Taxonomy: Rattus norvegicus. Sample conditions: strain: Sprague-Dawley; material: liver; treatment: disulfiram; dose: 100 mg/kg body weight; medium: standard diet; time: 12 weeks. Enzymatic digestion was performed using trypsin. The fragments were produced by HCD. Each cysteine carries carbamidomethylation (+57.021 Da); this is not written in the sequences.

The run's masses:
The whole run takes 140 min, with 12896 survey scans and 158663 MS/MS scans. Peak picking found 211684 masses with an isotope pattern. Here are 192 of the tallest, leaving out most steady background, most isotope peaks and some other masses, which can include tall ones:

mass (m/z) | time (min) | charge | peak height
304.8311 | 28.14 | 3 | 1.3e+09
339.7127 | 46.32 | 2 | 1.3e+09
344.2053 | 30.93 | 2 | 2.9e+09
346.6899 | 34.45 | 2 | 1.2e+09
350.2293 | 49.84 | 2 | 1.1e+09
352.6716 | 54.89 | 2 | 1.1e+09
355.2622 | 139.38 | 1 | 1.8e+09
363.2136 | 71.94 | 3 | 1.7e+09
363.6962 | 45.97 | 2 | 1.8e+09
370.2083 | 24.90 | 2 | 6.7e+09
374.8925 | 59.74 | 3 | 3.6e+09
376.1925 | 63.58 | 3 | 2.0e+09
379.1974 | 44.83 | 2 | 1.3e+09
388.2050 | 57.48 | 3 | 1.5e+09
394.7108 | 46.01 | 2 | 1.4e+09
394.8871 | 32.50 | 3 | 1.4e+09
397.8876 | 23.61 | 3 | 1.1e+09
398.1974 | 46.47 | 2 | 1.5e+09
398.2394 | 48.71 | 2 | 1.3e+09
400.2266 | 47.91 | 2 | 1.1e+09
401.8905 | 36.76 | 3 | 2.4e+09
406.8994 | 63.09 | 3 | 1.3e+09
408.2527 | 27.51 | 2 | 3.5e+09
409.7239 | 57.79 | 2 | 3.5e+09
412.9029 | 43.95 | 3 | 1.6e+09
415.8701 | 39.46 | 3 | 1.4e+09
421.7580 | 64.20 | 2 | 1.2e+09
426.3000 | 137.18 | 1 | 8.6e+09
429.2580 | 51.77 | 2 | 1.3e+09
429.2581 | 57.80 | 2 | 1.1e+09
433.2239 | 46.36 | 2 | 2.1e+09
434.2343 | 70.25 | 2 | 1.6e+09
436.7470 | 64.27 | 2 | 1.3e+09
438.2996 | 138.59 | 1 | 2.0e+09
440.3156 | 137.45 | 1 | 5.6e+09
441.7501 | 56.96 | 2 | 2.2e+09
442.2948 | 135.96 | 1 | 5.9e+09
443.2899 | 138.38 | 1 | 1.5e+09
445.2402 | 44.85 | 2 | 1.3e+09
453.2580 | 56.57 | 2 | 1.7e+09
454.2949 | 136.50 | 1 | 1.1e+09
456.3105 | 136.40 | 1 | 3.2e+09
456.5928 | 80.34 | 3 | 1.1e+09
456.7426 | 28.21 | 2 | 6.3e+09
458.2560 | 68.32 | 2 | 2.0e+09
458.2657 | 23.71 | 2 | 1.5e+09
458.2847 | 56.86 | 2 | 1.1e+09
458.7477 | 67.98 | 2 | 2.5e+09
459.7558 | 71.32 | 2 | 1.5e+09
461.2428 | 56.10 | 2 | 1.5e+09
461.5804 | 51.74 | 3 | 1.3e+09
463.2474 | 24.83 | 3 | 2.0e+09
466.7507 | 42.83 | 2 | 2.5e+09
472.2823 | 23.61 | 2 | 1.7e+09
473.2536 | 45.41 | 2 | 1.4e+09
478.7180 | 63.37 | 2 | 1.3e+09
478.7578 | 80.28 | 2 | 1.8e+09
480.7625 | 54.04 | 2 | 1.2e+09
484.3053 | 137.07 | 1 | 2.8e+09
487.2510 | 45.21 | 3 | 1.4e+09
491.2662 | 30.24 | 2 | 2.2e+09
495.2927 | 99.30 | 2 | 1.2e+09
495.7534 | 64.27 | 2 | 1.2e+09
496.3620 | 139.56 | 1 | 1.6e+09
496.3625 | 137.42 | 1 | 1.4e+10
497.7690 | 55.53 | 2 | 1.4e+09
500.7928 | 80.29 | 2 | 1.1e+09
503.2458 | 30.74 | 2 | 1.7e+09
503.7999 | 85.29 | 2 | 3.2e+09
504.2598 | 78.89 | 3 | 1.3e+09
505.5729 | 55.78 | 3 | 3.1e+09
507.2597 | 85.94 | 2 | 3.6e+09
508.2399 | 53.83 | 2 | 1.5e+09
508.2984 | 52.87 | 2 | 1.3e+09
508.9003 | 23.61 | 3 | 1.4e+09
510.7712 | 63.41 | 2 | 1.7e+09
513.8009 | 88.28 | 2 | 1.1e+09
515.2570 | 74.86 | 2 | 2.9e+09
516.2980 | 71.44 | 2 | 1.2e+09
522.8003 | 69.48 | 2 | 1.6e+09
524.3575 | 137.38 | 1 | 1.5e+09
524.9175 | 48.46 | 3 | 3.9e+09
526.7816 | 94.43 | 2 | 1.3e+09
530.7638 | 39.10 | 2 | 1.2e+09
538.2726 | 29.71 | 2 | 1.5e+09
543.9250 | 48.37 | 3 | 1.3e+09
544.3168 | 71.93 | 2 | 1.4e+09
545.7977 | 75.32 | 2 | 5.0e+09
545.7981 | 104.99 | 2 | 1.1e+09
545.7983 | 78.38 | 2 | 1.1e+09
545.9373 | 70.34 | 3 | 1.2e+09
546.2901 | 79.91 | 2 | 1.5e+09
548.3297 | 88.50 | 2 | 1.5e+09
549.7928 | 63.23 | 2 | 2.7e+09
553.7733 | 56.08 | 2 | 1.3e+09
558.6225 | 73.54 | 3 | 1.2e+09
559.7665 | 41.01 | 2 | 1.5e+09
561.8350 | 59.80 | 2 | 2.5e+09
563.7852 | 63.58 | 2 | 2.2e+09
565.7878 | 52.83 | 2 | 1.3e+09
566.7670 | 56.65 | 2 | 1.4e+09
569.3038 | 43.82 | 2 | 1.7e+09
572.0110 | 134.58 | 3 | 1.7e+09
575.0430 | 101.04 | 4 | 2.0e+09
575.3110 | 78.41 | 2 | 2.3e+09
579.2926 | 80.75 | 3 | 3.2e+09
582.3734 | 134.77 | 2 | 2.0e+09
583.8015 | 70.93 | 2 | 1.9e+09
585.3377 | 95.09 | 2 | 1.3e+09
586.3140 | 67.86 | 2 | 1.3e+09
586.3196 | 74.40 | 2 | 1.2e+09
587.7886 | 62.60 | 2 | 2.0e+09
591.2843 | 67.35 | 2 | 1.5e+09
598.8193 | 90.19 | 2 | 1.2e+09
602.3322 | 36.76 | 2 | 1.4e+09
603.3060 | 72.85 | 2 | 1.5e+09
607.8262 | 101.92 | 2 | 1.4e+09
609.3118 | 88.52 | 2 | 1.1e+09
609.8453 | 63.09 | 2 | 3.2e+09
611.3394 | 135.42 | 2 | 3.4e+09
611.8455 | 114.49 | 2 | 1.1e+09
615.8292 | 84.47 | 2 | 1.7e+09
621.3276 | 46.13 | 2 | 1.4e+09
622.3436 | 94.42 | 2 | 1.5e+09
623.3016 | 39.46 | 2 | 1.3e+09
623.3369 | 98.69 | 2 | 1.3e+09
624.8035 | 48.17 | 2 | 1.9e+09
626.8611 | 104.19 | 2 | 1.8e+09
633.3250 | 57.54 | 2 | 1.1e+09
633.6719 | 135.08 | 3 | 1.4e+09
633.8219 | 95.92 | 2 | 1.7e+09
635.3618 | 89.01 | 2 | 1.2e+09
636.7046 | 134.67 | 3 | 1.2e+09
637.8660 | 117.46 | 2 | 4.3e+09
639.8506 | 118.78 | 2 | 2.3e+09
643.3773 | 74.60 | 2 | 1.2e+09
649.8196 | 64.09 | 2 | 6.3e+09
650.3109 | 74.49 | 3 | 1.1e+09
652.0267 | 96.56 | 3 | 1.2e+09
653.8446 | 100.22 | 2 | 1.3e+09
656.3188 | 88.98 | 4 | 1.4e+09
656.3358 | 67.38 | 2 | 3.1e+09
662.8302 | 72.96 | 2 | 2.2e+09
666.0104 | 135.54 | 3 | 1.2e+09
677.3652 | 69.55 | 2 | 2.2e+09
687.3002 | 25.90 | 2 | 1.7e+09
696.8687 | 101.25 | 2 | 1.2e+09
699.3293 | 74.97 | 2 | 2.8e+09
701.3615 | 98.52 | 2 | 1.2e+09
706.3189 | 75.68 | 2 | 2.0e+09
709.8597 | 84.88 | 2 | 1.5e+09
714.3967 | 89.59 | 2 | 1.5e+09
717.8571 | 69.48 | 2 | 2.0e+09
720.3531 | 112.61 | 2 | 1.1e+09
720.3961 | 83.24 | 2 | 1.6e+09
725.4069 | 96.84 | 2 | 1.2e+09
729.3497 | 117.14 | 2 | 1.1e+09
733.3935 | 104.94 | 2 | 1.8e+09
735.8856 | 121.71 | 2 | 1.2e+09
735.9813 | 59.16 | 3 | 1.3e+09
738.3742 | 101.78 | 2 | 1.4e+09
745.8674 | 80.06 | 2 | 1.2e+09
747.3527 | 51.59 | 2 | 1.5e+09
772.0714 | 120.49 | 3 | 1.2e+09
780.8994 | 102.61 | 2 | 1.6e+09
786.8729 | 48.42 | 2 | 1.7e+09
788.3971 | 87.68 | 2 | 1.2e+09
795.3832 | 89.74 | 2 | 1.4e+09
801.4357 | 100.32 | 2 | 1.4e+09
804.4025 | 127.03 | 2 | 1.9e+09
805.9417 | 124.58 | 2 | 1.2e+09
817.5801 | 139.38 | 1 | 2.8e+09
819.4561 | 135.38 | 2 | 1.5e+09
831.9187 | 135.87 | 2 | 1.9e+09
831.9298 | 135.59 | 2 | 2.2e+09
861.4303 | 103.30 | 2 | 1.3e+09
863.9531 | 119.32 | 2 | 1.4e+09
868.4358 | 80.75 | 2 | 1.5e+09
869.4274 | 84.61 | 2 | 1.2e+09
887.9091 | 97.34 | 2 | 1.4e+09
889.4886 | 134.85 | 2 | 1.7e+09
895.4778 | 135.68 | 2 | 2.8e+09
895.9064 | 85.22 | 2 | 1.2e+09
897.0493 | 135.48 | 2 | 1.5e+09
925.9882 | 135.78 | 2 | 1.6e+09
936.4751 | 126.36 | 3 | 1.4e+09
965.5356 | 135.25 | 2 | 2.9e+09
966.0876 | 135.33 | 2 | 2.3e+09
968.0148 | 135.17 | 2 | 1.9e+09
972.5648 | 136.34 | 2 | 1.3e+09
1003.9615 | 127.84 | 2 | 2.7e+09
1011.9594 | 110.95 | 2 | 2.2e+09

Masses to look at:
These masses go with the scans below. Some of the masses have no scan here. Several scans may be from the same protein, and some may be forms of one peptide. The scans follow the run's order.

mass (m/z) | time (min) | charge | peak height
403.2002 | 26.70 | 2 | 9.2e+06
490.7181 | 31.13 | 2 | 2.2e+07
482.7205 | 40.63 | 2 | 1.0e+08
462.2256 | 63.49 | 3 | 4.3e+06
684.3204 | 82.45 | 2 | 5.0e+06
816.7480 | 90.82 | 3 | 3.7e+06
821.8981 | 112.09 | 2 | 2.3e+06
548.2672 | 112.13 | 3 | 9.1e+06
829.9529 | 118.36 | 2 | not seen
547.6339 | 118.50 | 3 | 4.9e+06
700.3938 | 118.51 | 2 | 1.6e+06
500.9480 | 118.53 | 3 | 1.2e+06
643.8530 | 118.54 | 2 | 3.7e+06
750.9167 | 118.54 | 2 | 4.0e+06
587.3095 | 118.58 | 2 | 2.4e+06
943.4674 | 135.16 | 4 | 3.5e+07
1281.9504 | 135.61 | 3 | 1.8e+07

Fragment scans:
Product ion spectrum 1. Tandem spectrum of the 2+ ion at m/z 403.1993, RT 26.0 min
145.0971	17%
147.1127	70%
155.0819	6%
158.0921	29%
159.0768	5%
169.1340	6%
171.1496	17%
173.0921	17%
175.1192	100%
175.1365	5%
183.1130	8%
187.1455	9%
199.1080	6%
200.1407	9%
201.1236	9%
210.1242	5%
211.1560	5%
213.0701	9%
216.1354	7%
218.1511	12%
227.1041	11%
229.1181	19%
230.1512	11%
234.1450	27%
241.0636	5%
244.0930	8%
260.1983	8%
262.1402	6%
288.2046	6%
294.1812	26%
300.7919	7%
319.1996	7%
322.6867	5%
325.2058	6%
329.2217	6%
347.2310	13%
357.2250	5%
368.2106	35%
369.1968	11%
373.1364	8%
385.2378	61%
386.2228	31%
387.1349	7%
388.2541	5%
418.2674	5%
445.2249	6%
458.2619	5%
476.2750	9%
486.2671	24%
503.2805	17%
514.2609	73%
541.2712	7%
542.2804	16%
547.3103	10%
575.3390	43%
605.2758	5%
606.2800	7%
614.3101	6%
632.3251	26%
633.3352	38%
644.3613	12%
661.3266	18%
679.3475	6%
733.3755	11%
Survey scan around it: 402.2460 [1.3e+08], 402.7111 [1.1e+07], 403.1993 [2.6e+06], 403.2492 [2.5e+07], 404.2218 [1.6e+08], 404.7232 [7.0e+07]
Best hit: CPEVTAK isolated at M+1
Confidence in the match: probable
Source protein: Cytochrome P450 2C6 (Cyp2c6, P05178)
Ion assignments: 147.1127 y1; 218.1511 y2; 319.1996 y3; 418.2674 y4; 547.3103 y5; 644.3613 y6; 322.6867 y6++; 387.1349 b3; 200.1407 y2-H2O; 201.1236 y2-NH3

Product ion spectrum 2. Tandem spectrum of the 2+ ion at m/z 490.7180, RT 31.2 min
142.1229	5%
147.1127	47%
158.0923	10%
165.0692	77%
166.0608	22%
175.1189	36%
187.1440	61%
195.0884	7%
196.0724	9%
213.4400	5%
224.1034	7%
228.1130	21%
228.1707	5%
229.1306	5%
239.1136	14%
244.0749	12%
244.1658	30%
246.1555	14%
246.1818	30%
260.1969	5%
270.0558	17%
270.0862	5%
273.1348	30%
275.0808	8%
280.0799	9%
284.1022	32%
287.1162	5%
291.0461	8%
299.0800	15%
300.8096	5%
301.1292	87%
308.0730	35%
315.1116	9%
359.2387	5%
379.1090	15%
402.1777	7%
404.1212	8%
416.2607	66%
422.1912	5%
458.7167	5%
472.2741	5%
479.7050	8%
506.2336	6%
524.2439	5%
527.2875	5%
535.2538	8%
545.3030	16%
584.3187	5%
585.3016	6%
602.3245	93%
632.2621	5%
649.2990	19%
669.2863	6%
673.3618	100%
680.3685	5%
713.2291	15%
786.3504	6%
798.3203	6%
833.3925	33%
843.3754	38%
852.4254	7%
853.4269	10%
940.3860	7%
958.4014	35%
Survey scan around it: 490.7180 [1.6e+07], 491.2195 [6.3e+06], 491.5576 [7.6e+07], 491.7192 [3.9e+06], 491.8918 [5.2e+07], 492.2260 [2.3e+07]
Best hit: M(ox)CAGEGLAR
Confidence in the match: secure
Source protein: Cytochrome P450 2C6 (Cyp2c6, P05178)
Ion assignments: 175.1189 y1; 246.1555 y2; 359.2387 y3; 416.2607 y4; 545.3030 y5; 602.3245 y6; 673.3618 y7; 833.3925 y8; 308.0730 b2; 379.1090 b3; 158.0923 y1-NH3; 229.1306 y2-NH3; 527.2875 y5-H2O; 584.3187 y6-H2O; 585.3016 y6-NH3; 244.0749 b2-CH4SO; 315.1116 b3-CH4SO; 280.0799 a2; 458.7167 p-CH4SO++

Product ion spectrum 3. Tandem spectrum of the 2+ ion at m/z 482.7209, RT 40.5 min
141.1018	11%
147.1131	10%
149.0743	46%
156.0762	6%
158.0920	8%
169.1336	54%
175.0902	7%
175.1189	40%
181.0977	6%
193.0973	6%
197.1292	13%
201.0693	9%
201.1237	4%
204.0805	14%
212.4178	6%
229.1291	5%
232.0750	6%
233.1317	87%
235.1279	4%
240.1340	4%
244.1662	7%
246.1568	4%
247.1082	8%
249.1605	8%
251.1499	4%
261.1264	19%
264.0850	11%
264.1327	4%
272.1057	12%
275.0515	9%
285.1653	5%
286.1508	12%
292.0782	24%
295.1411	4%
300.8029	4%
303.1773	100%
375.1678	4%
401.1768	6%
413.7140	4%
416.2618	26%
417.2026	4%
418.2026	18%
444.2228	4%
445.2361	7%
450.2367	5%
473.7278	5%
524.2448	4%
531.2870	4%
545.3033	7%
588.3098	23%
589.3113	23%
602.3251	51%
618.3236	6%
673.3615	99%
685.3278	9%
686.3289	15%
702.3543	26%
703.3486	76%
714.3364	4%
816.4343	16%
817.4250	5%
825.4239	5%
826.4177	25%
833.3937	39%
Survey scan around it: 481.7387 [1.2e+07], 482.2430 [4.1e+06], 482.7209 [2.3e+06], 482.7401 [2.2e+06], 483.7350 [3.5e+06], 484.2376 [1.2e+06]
Against scan 2, this peptide measures about 15.99 Da lighter. Shared peaks include that scan's y1, y2, y4, y5, y6, y7 and y8. Moved by the same mass: that scan's b2 to 292.0782.
Best hit: MCAGEGLAR
Confidence in the match: probable
Source protein: Cytochrome P450 2C6 (Cyp2c6, P05178)
Ion assignments: 175.1189 y1; 246.1568 y2; 416.2618 y4; 545.3033 y5; 602.3251 y6; 673.3615 y7; 833.3937 y8; 417.2026 y8++; 292.0782 b2; 158.0920 y1-NH3; 229.1291 y2-NH3; 264.0850 a2
Probably mixed in: M(ox)LNGLDQR, charge 2, m/z 481.74; its peaks: 261.1264 b2; 303.1773 y2; 375.1678 b3; 418.2026 y3; 531.2870 y4; 588.3098 y5; 702.3543 y6

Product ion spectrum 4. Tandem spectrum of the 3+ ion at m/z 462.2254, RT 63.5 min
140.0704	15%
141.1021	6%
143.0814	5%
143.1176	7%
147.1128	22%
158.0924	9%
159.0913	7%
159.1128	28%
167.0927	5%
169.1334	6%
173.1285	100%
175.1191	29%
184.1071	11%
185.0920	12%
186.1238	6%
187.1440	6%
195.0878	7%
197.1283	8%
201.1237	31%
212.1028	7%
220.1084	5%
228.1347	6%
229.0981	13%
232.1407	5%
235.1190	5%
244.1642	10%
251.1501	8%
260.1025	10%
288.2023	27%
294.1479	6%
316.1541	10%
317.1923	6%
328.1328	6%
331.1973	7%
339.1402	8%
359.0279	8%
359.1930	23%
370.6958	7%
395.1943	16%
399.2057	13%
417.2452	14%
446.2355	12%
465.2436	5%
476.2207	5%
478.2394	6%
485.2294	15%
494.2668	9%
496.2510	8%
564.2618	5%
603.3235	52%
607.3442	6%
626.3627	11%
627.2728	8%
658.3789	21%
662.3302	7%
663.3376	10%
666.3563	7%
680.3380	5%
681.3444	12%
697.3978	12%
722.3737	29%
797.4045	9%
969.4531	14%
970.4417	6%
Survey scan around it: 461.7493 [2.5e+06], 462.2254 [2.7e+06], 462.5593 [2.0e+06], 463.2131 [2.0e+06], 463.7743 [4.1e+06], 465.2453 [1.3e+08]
Best hit: QTSVGDGHWELR
Confidence in the match: secure
Source protein: diacylglycerol O-acyltransferase (rCG_59622, A6HSA4)
Ion assignments: 175.1191 y1; 288.2023 y2; 417.2452 y3; 603.3235 y4; 370.6958 y5++; 797.4045 y6; 399.2057 y6++; 969.4531 y8; 485.2294 y8++; 158.0924 y1-NH3; 722.3737 y5-H2O; 476.2207 y8-H2O++; 212.1028 b2-H2O; 627.2728 b7-H2O; 159.0913 imm(W)

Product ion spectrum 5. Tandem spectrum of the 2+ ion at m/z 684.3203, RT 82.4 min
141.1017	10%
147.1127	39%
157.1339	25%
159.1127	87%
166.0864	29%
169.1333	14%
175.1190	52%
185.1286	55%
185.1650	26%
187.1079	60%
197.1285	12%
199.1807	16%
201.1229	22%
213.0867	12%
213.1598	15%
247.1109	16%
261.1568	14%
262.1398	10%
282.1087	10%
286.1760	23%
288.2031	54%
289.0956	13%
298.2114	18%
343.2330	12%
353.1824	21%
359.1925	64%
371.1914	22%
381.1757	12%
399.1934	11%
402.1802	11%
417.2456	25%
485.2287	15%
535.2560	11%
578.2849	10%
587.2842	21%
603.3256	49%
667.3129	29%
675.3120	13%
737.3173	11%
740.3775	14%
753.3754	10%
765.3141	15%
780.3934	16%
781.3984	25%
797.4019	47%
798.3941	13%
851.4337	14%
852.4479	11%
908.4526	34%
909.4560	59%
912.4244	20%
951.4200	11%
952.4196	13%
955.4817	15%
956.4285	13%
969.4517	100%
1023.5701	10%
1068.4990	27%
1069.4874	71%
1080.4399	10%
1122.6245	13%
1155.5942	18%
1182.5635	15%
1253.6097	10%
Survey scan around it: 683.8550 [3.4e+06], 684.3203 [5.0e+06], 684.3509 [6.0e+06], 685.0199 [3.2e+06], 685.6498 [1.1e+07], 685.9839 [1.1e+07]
Compared with scan 4, this peptide measures about 17.03 Da lighter. Shared peaks include that scan's y1, y2, y3, y4, y6, y8 and y8++.
Best hit: (pyro)-QTSVGDGHWELR
Confidence in the match: secure
Source protein: diacylglycerol O-acyltransferase (rCG_59622, A6HSA4)
Ion assignments: 175.1190 y1; 288.2031 y2; 417.2456 y3; 603.3256 y4; 740.3775 y5; 797.4019 y6; 912.4244 y7; 969.4517 y8; 485.2287 y8++; 578.2849 y10++; 213.0867 b2; 399.1934 b4; 765.3141 b8; 1080.4399 b10; 952.4196 y8-NH3; 282.1087 b3-H2O; 381.1757 b4-H2O; 371.1914 a4; 737.3173 a8; 675.3120 p-H2O++

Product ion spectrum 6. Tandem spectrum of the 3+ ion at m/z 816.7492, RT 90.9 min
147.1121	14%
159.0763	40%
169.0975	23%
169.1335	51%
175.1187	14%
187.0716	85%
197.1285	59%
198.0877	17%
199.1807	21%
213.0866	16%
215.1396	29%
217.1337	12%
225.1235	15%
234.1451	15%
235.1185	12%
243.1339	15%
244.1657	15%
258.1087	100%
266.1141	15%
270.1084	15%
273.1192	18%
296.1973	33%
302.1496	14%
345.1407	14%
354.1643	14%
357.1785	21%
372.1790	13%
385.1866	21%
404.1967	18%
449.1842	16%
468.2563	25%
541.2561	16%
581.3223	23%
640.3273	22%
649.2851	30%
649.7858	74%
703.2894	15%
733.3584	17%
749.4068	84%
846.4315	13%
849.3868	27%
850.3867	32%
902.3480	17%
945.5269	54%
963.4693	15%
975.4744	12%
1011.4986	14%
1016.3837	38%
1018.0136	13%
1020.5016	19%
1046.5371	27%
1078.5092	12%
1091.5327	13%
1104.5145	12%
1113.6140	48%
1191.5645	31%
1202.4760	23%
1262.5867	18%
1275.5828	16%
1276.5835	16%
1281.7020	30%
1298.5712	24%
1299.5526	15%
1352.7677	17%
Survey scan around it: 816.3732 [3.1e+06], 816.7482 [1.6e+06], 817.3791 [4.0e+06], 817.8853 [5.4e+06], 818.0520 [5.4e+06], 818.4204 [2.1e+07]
Best hit: DAAVGPDLGAGGDAPAPAPVPAPAHTR
Confidence in the match: probable
Source protein: diacylglycerol O-acyltransferase (rCG_59622, A6HSA4)
Ion assignments: 175.1187 y1; 581.3223 y5; 749.4068 y7; 945.5269 y9; 1113.6140 y11; 1281.7020 y13; 1352.7677 y14; 1018.0136 y22++; 1046.5371 y23++; 187.0716 b2; 258.1087 b3; 357.1785 b4; 846.4315 y19-H2O++; 963.4693 b12-H2O; 159.0763 a2; 270.1084 GPD internal

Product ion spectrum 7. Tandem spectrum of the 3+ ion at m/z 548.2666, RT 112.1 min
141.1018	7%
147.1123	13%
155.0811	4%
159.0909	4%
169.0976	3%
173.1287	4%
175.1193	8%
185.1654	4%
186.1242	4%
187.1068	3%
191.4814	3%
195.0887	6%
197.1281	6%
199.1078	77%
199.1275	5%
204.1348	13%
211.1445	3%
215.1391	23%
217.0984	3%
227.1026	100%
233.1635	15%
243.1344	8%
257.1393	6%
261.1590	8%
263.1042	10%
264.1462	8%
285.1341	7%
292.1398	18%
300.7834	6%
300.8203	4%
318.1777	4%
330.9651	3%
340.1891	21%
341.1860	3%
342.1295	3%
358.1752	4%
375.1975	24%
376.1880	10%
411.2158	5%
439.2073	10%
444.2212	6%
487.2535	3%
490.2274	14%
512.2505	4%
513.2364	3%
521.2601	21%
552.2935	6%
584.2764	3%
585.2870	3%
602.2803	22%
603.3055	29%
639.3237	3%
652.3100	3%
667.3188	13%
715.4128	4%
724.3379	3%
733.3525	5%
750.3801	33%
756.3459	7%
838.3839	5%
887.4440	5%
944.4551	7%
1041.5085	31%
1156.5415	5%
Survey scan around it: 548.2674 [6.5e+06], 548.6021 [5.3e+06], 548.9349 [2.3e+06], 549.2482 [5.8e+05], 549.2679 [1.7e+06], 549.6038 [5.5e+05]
Best hit: PEIFDPGHFLDGNGK
Confidence in the match: secure
Source protein: Cytochrome P450 2C6 (Cyp2c6, P05178)
Ion assignments: 147.1123 y1; 204.1348 y2; 318.1777 y3; 375.1975 y4; 490.2274 y5; 603.3055 y6; 750.3801 y7; 887.4440 y8; 444.2212 y8++; 944.4551 y9; 1041.5085 y10; 521.2601 y10++; 1156.5415 y11; 652.3100 y12++; 227.1026 b2; 340.1891 b3; 487.2535 b4; 602.2803 b5; 756.3459 b7; 186.1242 y2-H2O; 187.1068 y2-NH3; 358.1752 y4-NH3; 733.3525 y7-NH3; 512.2505 y10-H2O++; 584.2764 b5-H2O; 199.1078 a2; 155.0811 PG internal; 195.0887 GH internal; 215.1391 EI-CO internal; 233.1635 IF-CO internal; 243.1344 EI internal; 257.1393 HF-CO internal; 261.1590 IF internal; 263.1042 FD internal; 285.1341 HF internal; 292.1398 PGH internal; 376.1880 IFD internal; 439.2073 PGHF internal; 552.2935 PGHFL internal; 667.3188 PGHFLD internal

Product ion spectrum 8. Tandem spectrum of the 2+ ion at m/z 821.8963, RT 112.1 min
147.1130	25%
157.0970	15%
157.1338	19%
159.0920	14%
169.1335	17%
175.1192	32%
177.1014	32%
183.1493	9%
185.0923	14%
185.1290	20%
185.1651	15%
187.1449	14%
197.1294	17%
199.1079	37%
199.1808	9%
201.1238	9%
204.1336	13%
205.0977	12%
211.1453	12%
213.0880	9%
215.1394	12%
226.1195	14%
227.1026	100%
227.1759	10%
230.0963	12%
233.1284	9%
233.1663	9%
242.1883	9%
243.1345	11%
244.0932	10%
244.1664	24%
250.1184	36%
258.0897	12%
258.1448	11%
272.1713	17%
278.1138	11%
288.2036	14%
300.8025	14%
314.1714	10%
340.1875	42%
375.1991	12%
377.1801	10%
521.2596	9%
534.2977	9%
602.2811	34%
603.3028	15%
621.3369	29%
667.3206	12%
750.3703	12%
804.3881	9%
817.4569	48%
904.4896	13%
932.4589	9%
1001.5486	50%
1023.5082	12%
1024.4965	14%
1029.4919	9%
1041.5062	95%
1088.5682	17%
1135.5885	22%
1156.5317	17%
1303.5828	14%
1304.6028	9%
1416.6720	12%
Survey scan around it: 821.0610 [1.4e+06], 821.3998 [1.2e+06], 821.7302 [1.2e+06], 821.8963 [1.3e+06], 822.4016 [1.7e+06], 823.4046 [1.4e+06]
Same neutral mass as scan 7, at another charge and at about the same time. The peaks in common include that scan's y1, y2, y4, y6, y7, y10, y10++ and y11.
Best hit: PEIFDPGHFLDGNGK
Confidence in the match: secure
Source protein: Cytochrome P450 2C6 (Cyp2c6, P05178)
Ion assignments: 147.1130 y1; 204.1336 y2; 375.1991 y4; 603.3028 y6; 750.3703 y7; 1041.5062 y10; 521.2596 y10++; 1156.5317 y11; 1303.5828 y12; 1416.6720 y13; 227.1026 b2; 340.1875 b3; 602.2811 b5; 1023.5082 y10-H2O; 1024.4965 y10-NH3; 199.1079 a2; 667.3206 PGHFLD internal

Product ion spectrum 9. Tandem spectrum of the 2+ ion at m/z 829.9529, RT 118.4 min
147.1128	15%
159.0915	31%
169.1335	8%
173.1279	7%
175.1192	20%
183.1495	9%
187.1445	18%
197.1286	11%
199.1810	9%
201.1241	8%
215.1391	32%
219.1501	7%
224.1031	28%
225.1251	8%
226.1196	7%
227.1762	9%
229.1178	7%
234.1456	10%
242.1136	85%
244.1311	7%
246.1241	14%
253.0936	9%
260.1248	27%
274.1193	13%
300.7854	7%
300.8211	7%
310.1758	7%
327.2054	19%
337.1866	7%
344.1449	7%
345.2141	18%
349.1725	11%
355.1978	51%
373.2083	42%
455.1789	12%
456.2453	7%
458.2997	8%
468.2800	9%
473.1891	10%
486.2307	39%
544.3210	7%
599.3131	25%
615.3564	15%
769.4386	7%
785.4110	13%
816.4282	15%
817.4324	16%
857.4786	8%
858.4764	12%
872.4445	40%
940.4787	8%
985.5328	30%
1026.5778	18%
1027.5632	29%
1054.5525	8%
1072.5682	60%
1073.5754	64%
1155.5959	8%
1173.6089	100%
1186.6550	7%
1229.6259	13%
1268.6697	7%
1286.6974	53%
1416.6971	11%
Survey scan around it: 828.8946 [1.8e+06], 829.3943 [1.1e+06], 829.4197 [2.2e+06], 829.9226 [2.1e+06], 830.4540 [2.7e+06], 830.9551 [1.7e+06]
Best hit: GTTIITSLSSVLHDSK
Confidence in the match: secure
Source protein: Cytochrome P450 2C6 (Cyp2c6, P05178)
Ion assignments: 147.1128 y1; 234.1456 y2; 349.1725 y3; 486.2307 y4; 599.3131 y5; 785.4110 y7; 872.4445 y8; 985.5328 y9; 1072.5682 y10; 1173.6089 y11; 1286.6974 y12; 260.1248 b3; 373.2083 b4; 1054.5525 y10-H2O; 1155.5959 y11-H2O; 1268.6697 y12-H2O; 242.1136 b3-H2O; 355.1978 b4-H2O; 468.2800 b5-H2O; 769.4386 b8-H2O; 345.2141 a4; 173.1279 SL-CO internal; 187.1445 TI-CO internal; 197.1286 TI-H2O internal; 199.1810 II-CO internal; 201.1241 SL internal; 215.1391 TI internal; 227.1762 II internal; 253.0936 HD internal; 1073.5754 y10 13C

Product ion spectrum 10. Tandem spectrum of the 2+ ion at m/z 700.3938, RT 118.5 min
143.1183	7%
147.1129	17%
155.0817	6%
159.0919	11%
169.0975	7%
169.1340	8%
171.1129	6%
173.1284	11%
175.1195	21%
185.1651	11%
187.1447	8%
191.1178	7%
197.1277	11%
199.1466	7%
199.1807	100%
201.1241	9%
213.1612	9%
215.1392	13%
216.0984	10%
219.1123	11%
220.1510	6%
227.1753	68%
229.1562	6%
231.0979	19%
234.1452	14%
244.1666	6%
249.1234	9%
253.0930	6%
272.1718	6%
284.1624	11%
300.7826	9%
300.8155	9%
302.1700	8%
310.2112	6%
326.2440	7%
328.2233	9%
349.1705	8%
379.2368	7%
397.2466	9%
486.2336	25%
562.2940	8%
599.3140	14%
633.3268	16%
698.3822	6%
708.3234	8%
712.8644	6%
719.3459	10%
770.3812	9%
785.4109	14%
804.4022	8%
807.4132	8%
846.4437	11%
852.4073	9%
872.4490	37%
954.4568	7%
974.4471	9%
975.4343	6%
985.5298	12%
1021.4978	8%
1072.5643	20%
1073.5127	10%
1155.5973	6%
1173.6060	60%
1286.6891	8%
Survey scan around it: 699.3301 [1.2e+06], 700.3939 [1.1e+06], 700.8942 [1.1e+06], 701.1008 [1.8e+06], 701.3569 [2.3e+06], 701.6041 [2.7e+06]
Compared with scan 9, the neutral mass is about 259.12 Da lighter. The peaks in common include that scan's y4, y5, y7, y8, y9, y10, y11 and y12.
Best hit: IITSLSSVLHDSK
Confidence in the match: secure
Source protein: Cytochrome P450 2C6 (Cyp2c6, P05178)
Ion assignments: 147.1129 y1; 234.1452 y2; 349.1705 y3; 486.2336 y4; 599.3140 y5; 698.3822 y6; 785.4109 y7; 872.4490 y8; 985.5298 y9; 1072.5643 y10; 1173.6060 y11; 1286.6891 y12; 227.1753 b2; 328.2233 b3; 1155.5973 y11-H2O; 310.2112 b3-H2O; 397.2466 b4-H2O; 199.1807 a2; 173.1284 SL-CO internal; 185.1651 VL-CO internal; 187.1447 IT-CO internal; 197.1277 IT-H2O internal; 201.1241 SL internal; 213.1612 VL internal; 215.1392 IT internal; 253.0930 HD internal; 284.1624 ITS-H2O internal; 302.1700 ITS internal

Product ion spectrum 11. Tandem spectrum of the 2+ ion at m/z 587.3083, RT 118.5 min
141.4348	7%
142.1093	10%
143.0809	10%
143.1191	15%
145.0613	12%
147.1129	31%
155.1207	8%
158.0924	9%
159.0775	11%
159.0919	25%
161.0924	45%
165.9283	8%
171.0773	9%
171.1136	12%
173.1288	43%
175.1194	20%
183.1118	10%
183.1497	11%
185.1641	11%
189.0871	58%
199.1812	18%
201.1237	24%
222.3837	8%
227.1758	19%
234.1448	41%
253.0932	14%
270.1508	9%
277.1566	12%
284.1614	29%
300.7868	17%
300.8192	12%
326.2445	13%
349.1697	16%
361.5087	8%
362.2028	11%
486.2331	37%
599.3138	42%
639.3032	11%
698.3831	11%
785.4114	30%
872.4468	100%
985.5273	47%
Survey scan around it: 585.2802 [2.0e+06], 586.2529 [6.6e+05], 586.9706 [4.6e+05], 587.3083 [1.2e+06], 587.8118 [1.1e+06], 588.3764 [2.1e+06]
Against scan 10, the neutral mass is about 226.17 Da lighter. Shared peaks include scan 10's y2, y3, y4, y5, y6, y7, y8 and y9.
Best hit: TSLSSVLHDSK
Confidence in the match: secure
Source protein: Cytochrome P450 2C6 (Cyp2c6, P05178)
Ion assignments: 147.1129 y1; 234.1448 y2; 349.1697 y3; 486.2331 y4; 599.3138 y5; 698.3831 y6; 785.4114 y7; 872.4468 y8; 985.5273 y9; 189.0871 b2; 171.0773 b2-H2O; 284.1614 b3-H2O; 161.0924 a2; 173.1288 SL-CO internal; 183.1118 SL-H2O internal; 201.1237 SL internal; 253.0932 HD internal

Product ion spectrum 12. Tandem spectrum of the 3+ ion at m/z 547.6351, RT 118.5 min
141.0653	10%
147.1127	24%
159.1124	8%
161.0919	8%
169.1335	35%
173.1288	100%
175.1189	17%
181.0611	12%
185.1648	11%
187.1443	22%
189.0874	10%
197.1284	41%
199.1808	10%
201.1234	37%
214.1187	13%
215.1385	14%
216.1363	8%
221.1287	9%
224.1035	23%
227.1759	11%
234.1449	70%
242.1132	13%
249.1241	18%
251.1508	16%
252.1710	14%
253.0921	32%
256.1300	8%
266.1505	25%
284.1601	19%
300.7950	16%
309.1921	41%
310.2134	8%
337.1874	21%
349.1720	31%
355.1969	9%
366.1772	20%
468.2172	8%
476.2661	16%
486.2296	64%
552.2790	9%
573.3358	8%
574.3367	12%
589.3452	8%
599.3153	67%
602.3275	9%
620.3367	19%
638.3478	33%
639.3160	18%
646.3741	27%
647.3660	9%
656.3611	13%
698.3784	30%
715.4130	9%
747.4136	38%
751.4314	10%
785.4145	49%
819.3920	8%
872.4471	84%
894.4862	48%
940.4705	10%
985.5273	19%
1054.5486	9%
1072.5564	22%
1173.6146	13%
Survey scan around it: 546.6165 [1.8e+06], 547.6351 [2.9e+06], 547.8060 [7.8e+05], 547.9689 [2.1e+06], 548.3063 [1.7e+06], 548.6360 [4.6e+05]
Compared with scan 9, the neutral mass is about 18.01 Da lighter. The peaks in common include scan 9's y3, y4, y5, y7, y8, y9, y10 and y11. Moved by the same mass: scan 9's b3 to 242.1132, b4 to 355.1969.
Best hit: GT(-h2o)TIITSLSSVLHDSK
Confidence in the match: uncertain
Lower-ranked matches: GTT(-h2o)IITSLSSVLHDSK (outside chance)
Same sequence; the site is what is uncertain.
Source protein: Cytochrome P450 2C6 (Cyp2c6, P05178)
Ion assignments (first sequence): 147.1127 y1; 234.1449 y2; 349.1720 y3; 486.2296 y4; 599.3153 y5; 698.3784 y6; 785.4145 y7; 872.4471 y8; 985.5273 y9; 1072.5564 y10; 1173.6146 y11; 141.0653 b2; 242.1132 b3; 355.1969 b4; 656.3611 b7; 216.1363 y2-H2O; 468.2172 y4-H2O; 1054.5486 y10-H2O; 224.1035 b3-H2O; 337.1874 b4-H2O; 638.3478 b7-H2O; 751.4314 b8-H2O; 214.1187 a3; 161.0919 TS-CO internal; 173.1288 SL-CO internal; 187.1443 TI-CO internal; 189.0874 TS internal; 197.1284 TI-H2O internal; 199.1808 II-CO internal; 201.1234 SL internal; 215.1385 TI internal; 227.1759 II internal; 251.1508 LH internal; 253.0921 HD internal; 366.1772 LHD internal

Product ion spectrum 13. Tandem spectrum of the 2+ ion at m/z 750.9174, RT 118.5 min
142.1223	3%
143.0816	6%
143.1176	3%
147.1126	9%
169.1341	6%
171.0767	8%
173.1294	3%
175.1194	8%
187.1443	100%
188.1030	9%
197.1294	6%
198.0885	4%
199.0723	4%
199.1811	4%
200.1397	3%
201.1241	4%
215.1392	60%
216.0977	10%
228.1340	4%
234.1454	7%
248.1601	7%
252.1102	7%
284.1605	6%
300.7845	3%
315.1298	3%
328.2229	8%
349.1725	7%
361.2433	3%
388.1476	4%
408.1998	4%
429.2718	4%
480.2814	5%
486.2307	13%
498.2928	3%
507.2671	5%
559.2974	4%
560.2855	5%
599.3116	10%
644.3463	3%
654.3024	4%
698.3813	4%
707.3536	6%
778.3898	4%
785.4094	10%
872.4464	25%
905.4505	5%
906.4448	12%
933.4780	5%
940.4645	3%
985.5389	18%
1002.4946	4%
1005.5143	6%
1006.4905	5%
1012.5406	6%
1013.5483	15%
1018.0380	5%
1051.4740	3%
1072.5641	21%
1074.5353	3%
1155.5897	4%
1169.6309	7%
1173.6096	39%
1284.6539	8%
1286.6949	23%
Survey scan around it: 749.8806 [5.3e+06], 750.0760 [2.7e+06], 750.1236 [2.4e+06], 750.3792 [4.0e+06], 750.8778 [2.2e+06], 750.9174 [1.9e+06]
Against scan 10, the neutral mass is about 101.05 Da heavier. The two peak together, so the shorter may have broken off the longer in the ion source. Recurring here: scan 10's y5, y6, y7, y8, y9, y10, y11 and y12. Shifted by that mass: scan 10's b2 to 328.2229 (b3 here), b3 to 429.2718 (b4 here).
Best hit: TIITSLSSVLHDSK
Confidence in the match: secure
Source protein: Cytochrome P450 2C6 (Cyp2c6, P05178)
Ion assignments: 147.1126 y1; 234.1454 y2; 349.1725 y3; 486.2307 y4; 599.3116 y5; 698.3813 y6; 785.4094 y7; 872.4464 y8; 985.5389 y9; 1072.5641 y10; 1173.6096 y11; 1286.6949 y12; 215.1392 b2; 328.2229 b3; 429.2718 b4; 1155.5897 y11-H2O; 197.1294 b2-H2O; 498.2928 b5-H2O; 187.1443 a2; 173.1294 SL-CO internal; 201.1241 SL internal

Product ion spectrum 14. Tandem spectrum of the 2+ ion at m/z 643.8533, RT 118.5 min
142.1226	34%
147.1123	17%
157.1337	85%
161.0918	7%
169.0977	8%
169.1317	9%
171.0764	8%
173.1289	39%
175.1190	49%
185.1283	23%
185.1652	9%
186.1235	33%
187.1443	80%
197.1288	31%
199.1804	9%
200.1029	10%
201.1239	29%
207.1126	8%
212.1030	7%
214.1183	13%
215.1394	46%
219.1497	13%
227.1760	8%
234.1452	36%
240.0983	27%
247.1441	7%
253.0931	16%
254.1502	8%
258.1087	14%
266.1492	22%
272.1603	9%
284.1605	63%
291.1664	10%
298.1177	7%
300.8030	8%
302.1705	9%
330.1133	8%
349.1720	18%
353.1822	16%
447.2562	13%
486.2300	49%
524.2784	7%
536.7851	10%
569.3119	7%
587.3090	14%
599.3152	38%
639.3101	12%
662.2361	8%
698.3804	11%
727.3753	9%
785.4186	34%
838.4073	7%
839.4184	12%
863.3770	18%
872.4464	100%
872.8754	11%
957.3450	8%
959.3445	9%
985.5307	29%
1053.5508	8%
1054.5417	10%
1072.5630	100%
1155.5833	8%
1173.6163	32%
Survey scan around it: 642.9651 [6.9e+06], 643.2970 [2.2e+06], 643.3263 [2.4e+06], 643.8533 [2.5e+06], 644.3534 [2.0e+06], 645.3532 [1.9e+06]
Compared with scan 10, the neutral mass is about 113.08 Da lighter. The two peak together, so the shorter may have broken off the longer in the ion source. Recurring here: scan 10's y4, y5, y6, y7, y8, y9, y10 and y11. Moved by the same mass: scan 10's b3 to 215.1394 (b2 here).
Best hit: ITSLSSVLHDSK
Confidence in the match: secure
Source protein: Cytochrome P450 2C6 (Cyp2c6, P05178)
Ion assignments: 147.1123 y1; 234.1452 y2; 349.1720 y3; 486.2300 y4; 599.3152 y5; 698.3804 y6; 785.4186 y7; 872.4464 y8; 985.5307 y9; 1072.5630 y10; 536.7851 y10++; 1173.6163 y11; 587.3090 y11++; 215.1394 b2; 302.1705 b3; 1053.5508 b10; 197.1288 b2-H2O; 284.1605 b3-H2O; 187.1443 a2; 173.1289 SL-CO internal; 201.1239 SL internal; 253.0931 HD internal

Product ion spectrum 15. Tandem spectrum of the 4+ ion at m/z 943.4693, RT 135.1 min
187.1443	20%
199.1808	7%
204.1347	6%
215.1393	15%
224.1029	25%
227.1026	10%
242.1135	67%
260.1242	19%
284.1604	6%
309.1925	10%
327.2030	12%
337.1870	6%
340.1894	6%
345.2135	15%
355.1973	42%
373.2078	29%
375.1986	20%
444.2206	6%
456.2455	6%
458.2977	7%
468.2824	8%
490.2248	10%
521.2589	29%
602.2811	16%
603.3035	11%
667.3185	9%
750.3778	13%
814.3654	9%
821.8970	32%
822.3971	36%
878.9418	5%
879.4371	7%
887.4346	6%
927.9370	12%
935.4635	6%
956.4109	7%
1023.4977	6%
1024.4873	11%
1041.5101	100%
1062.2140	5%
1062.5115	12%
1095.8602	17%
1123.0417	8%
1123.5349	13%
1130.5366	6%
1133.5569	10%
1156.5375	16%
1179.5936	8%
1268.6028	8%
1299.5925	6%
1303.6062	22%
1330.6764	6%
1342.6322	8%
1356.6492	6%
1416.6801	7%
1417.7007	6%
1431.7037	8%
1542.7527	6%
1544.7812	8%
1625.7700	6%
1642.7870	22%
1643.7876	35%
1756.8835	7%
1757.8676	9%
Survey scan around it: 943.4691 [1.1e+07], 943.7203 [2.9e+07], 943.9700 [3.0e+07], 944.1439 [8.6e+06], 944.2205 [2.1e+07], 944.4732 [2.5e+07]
Compared with scan 8, the neutral mass is about 2128.07 Da heavier. Recurring here: that scan's y4, y6, y7, y10, y10++, y11, y12 and y13.
Best hit: GTTIITSLSSVLHDSKEFPDPEIFDPGHFLDGNGK
Confidence in the match: probable
Source protein: Cytochrome P450 2C6 (Cyp2c6, P05178)
Ion assignments: 204.1347 y2; 375.1986 y4; 490.2248 y5; 603.3035 y6; 750.3778 y7; 887.4346 y8; 444.2206 y8++; 1041.5101 y10; 521.2589 y10++; 1156.5375 y11; 1303.6062 y12; 1416.6801 y13; 1642.7870 y15; 821.8970 y15++; 927.9370 y17++; 1299.5925 y23++; 1095.8602 y30+++; 1133.5569 y31+++; 260.1242 b3; 373.2078 b4; 1023.4977 y10-H2O; 1024.4873 y10-NH3; 1625.7700 y15-NH3; 242.1135 b3-H2O; 355.1973 b4-H2O; 468.2824 b5-H2O; 345.2135 a4; 187.1443 TI-CO internal; 215.1393 TI internal; 227.1026 PE internal; 340.1894 PEI internal; 602.2811 PEIFD internal; 667.3185 PGHFLD internal; 822.3971 y15++ 13C; 1643.7876 y15 13C

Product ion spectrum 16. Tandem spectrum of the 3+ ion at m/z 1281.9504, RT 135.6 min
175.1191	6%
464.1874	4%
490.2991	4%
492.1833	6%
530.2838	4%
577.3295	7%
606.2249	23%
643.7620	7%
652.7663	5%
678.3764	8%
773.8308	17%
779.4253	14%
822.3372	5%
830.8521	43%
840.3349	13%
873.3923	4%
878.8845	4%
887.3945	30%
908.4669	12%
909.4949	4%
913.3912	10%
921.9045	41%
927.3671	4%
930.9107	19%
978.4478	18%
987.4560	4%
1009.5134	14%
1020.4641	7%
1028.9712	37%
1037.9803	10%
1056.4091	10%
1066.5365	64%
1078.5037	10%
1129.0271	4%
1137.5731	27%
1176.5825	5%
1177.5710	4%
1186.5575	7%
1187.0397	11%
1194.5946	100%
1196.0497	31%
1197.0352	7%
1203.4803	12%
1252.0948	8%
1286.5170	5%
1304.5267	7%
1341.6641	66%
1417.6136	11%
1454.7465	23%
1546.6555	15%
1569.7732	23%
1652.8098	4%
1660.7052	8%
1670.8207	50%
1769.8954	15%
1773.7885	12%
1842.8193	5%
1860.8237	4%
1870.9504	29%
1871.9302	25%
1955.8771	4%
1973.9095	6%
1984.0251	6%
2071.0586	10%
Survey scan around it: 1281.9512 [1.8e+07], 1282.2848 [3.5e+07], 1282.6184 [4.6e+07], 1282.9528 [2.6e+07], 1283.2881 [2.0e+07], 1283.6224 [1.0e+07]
Best hit: (pyro)-QENHNPHSEFTLENLSITVTDLFGAGTETTSTTLR
Confidence in the match: secure
Source protein: Cytochrome P450 2C6 (Cyp2c6, P05178)
Ion assignments: 175.1191 y1; 490.2991 y4; 577.3295 y5; 678.3764 y6; 779.4253 y7; 908.4669 y8; 1009.5134 y9; 1066.5365 y10; 1137.5731 y11; 1194.5946 y12; 1341.6641 y13; 1454.7465 y14; 1569.7732 y15; 1670.8207 y16; 1769.8954 y17; 1870.9504 y18; 1984.0251 y19; 2071.0586 y20; 492.1833 b4; 606.2249 b5; 840.3349 b7; 927.3671 b8; 464.1874 b8++; 1056.4091 b9; 1203.4803 b10; 1304.5267 b11; 652.7663 b11++; 1417.6136 b12; 1546.6555 b13; 773.8308 b13++; 1660.7052 b14; 830.8521 b14++; 1773.7885 b15; 887.3945 b15++; 1860.8237 b16; 930.9107 b16++; 1973.9095 b17; 987.4560 b17++; 1037.9803 b18++; 1252.0948 b22++; 1176.5825 y12-H2O; 1177.5710 y12-NH3; 1652.8098 y16-H2O; 1286.5170 b11-H2O; 643.7620 b11-H2O++; 878.8845 b15-NH3++; 1842.8193 b16-H2O; 921.9045 b16-H2O++; 1955.8771 b17-H2O; 978.4478 b17-H2O++; 1028.9712 b18-H2O++; 1078.5037 b19-H2O++; 1129.0271 b20-H2O++; 1187.0397 b21-NH3++

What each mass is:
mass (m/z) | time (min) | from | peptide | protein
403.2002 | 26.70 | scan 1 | CPEVTAK isolated at M+1 | Cyp2c6
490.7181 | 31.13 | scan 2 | M(ox)CAGEGLAR | Cyp2c6
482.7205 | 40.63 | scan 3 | MCAGEGLAR | Cyp2c6
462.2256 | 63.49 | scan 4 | QTSVGDGHWELR | diacylglycerol O-acyltransferase (A6HSA4)
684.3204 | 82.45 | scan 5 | (pyro)-QTSVGDGHWELR | diacylglycerol O-acyltransferase (A6HSA4)
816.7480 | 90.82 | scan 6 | DAAVGPDLGAGGDAPAPAPVPAPAHTR | diacylglycerol O-acyltransferase (A6HSA4)
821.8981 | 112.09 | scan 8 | PEIFDPGHFLDGNGK | Cyp2c6
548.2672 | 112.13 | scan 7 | PEIFDPGHFLDGNGK | Cyp2c6
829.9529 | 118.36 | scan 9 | GTTIITSLSSVLHDSK | Cyp2c6
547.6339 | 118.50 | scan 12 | GT(-h2o)TIITSLSSVLHDSK (site uncertain) | Cyp2c6
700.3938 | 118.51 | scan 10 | IITSLSSVLHDSK | Cyp2c6
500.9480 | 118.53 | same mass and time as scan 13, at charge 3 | TIITSLSSVLHDSK | Cyp2c6
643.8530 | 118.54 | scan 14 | ITSLSSVLHDSK | Cyp2c6
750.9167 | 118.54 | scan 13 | TIITSLSSVLHDSK | Cyp2c6
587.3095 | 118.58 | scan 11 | TSLSSVLHDSK | Cyp2c6
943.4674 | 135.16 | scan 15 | GTTIITSLSSVLHDSKEFPDPEIFDPGHFLDGNGK | Cyp2c6
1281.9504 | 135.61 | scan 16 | (pyro)-QENHNPHSEFTLENLSITVTDLFGAGTETTSTTLR | Cyp2c6

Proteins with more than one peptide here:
- Scans 1, 2, 3, 7, 8, 9, 10, 11, 12, 13, 14, 15 and 16: 10 peptides of Cytochrome P450 2C6 (Cyp2c6, P05178). These scans cover residues 273-307, 316-322, 384-418 and 434-442 of its 490 residues.
- Scans 4, 5 and 6: 2 peptides of diacylglycerol O-acyltransferase (rCG_59622, A6HSA4). These scans cover residues 36-62 and 67-78 of its 392 residues.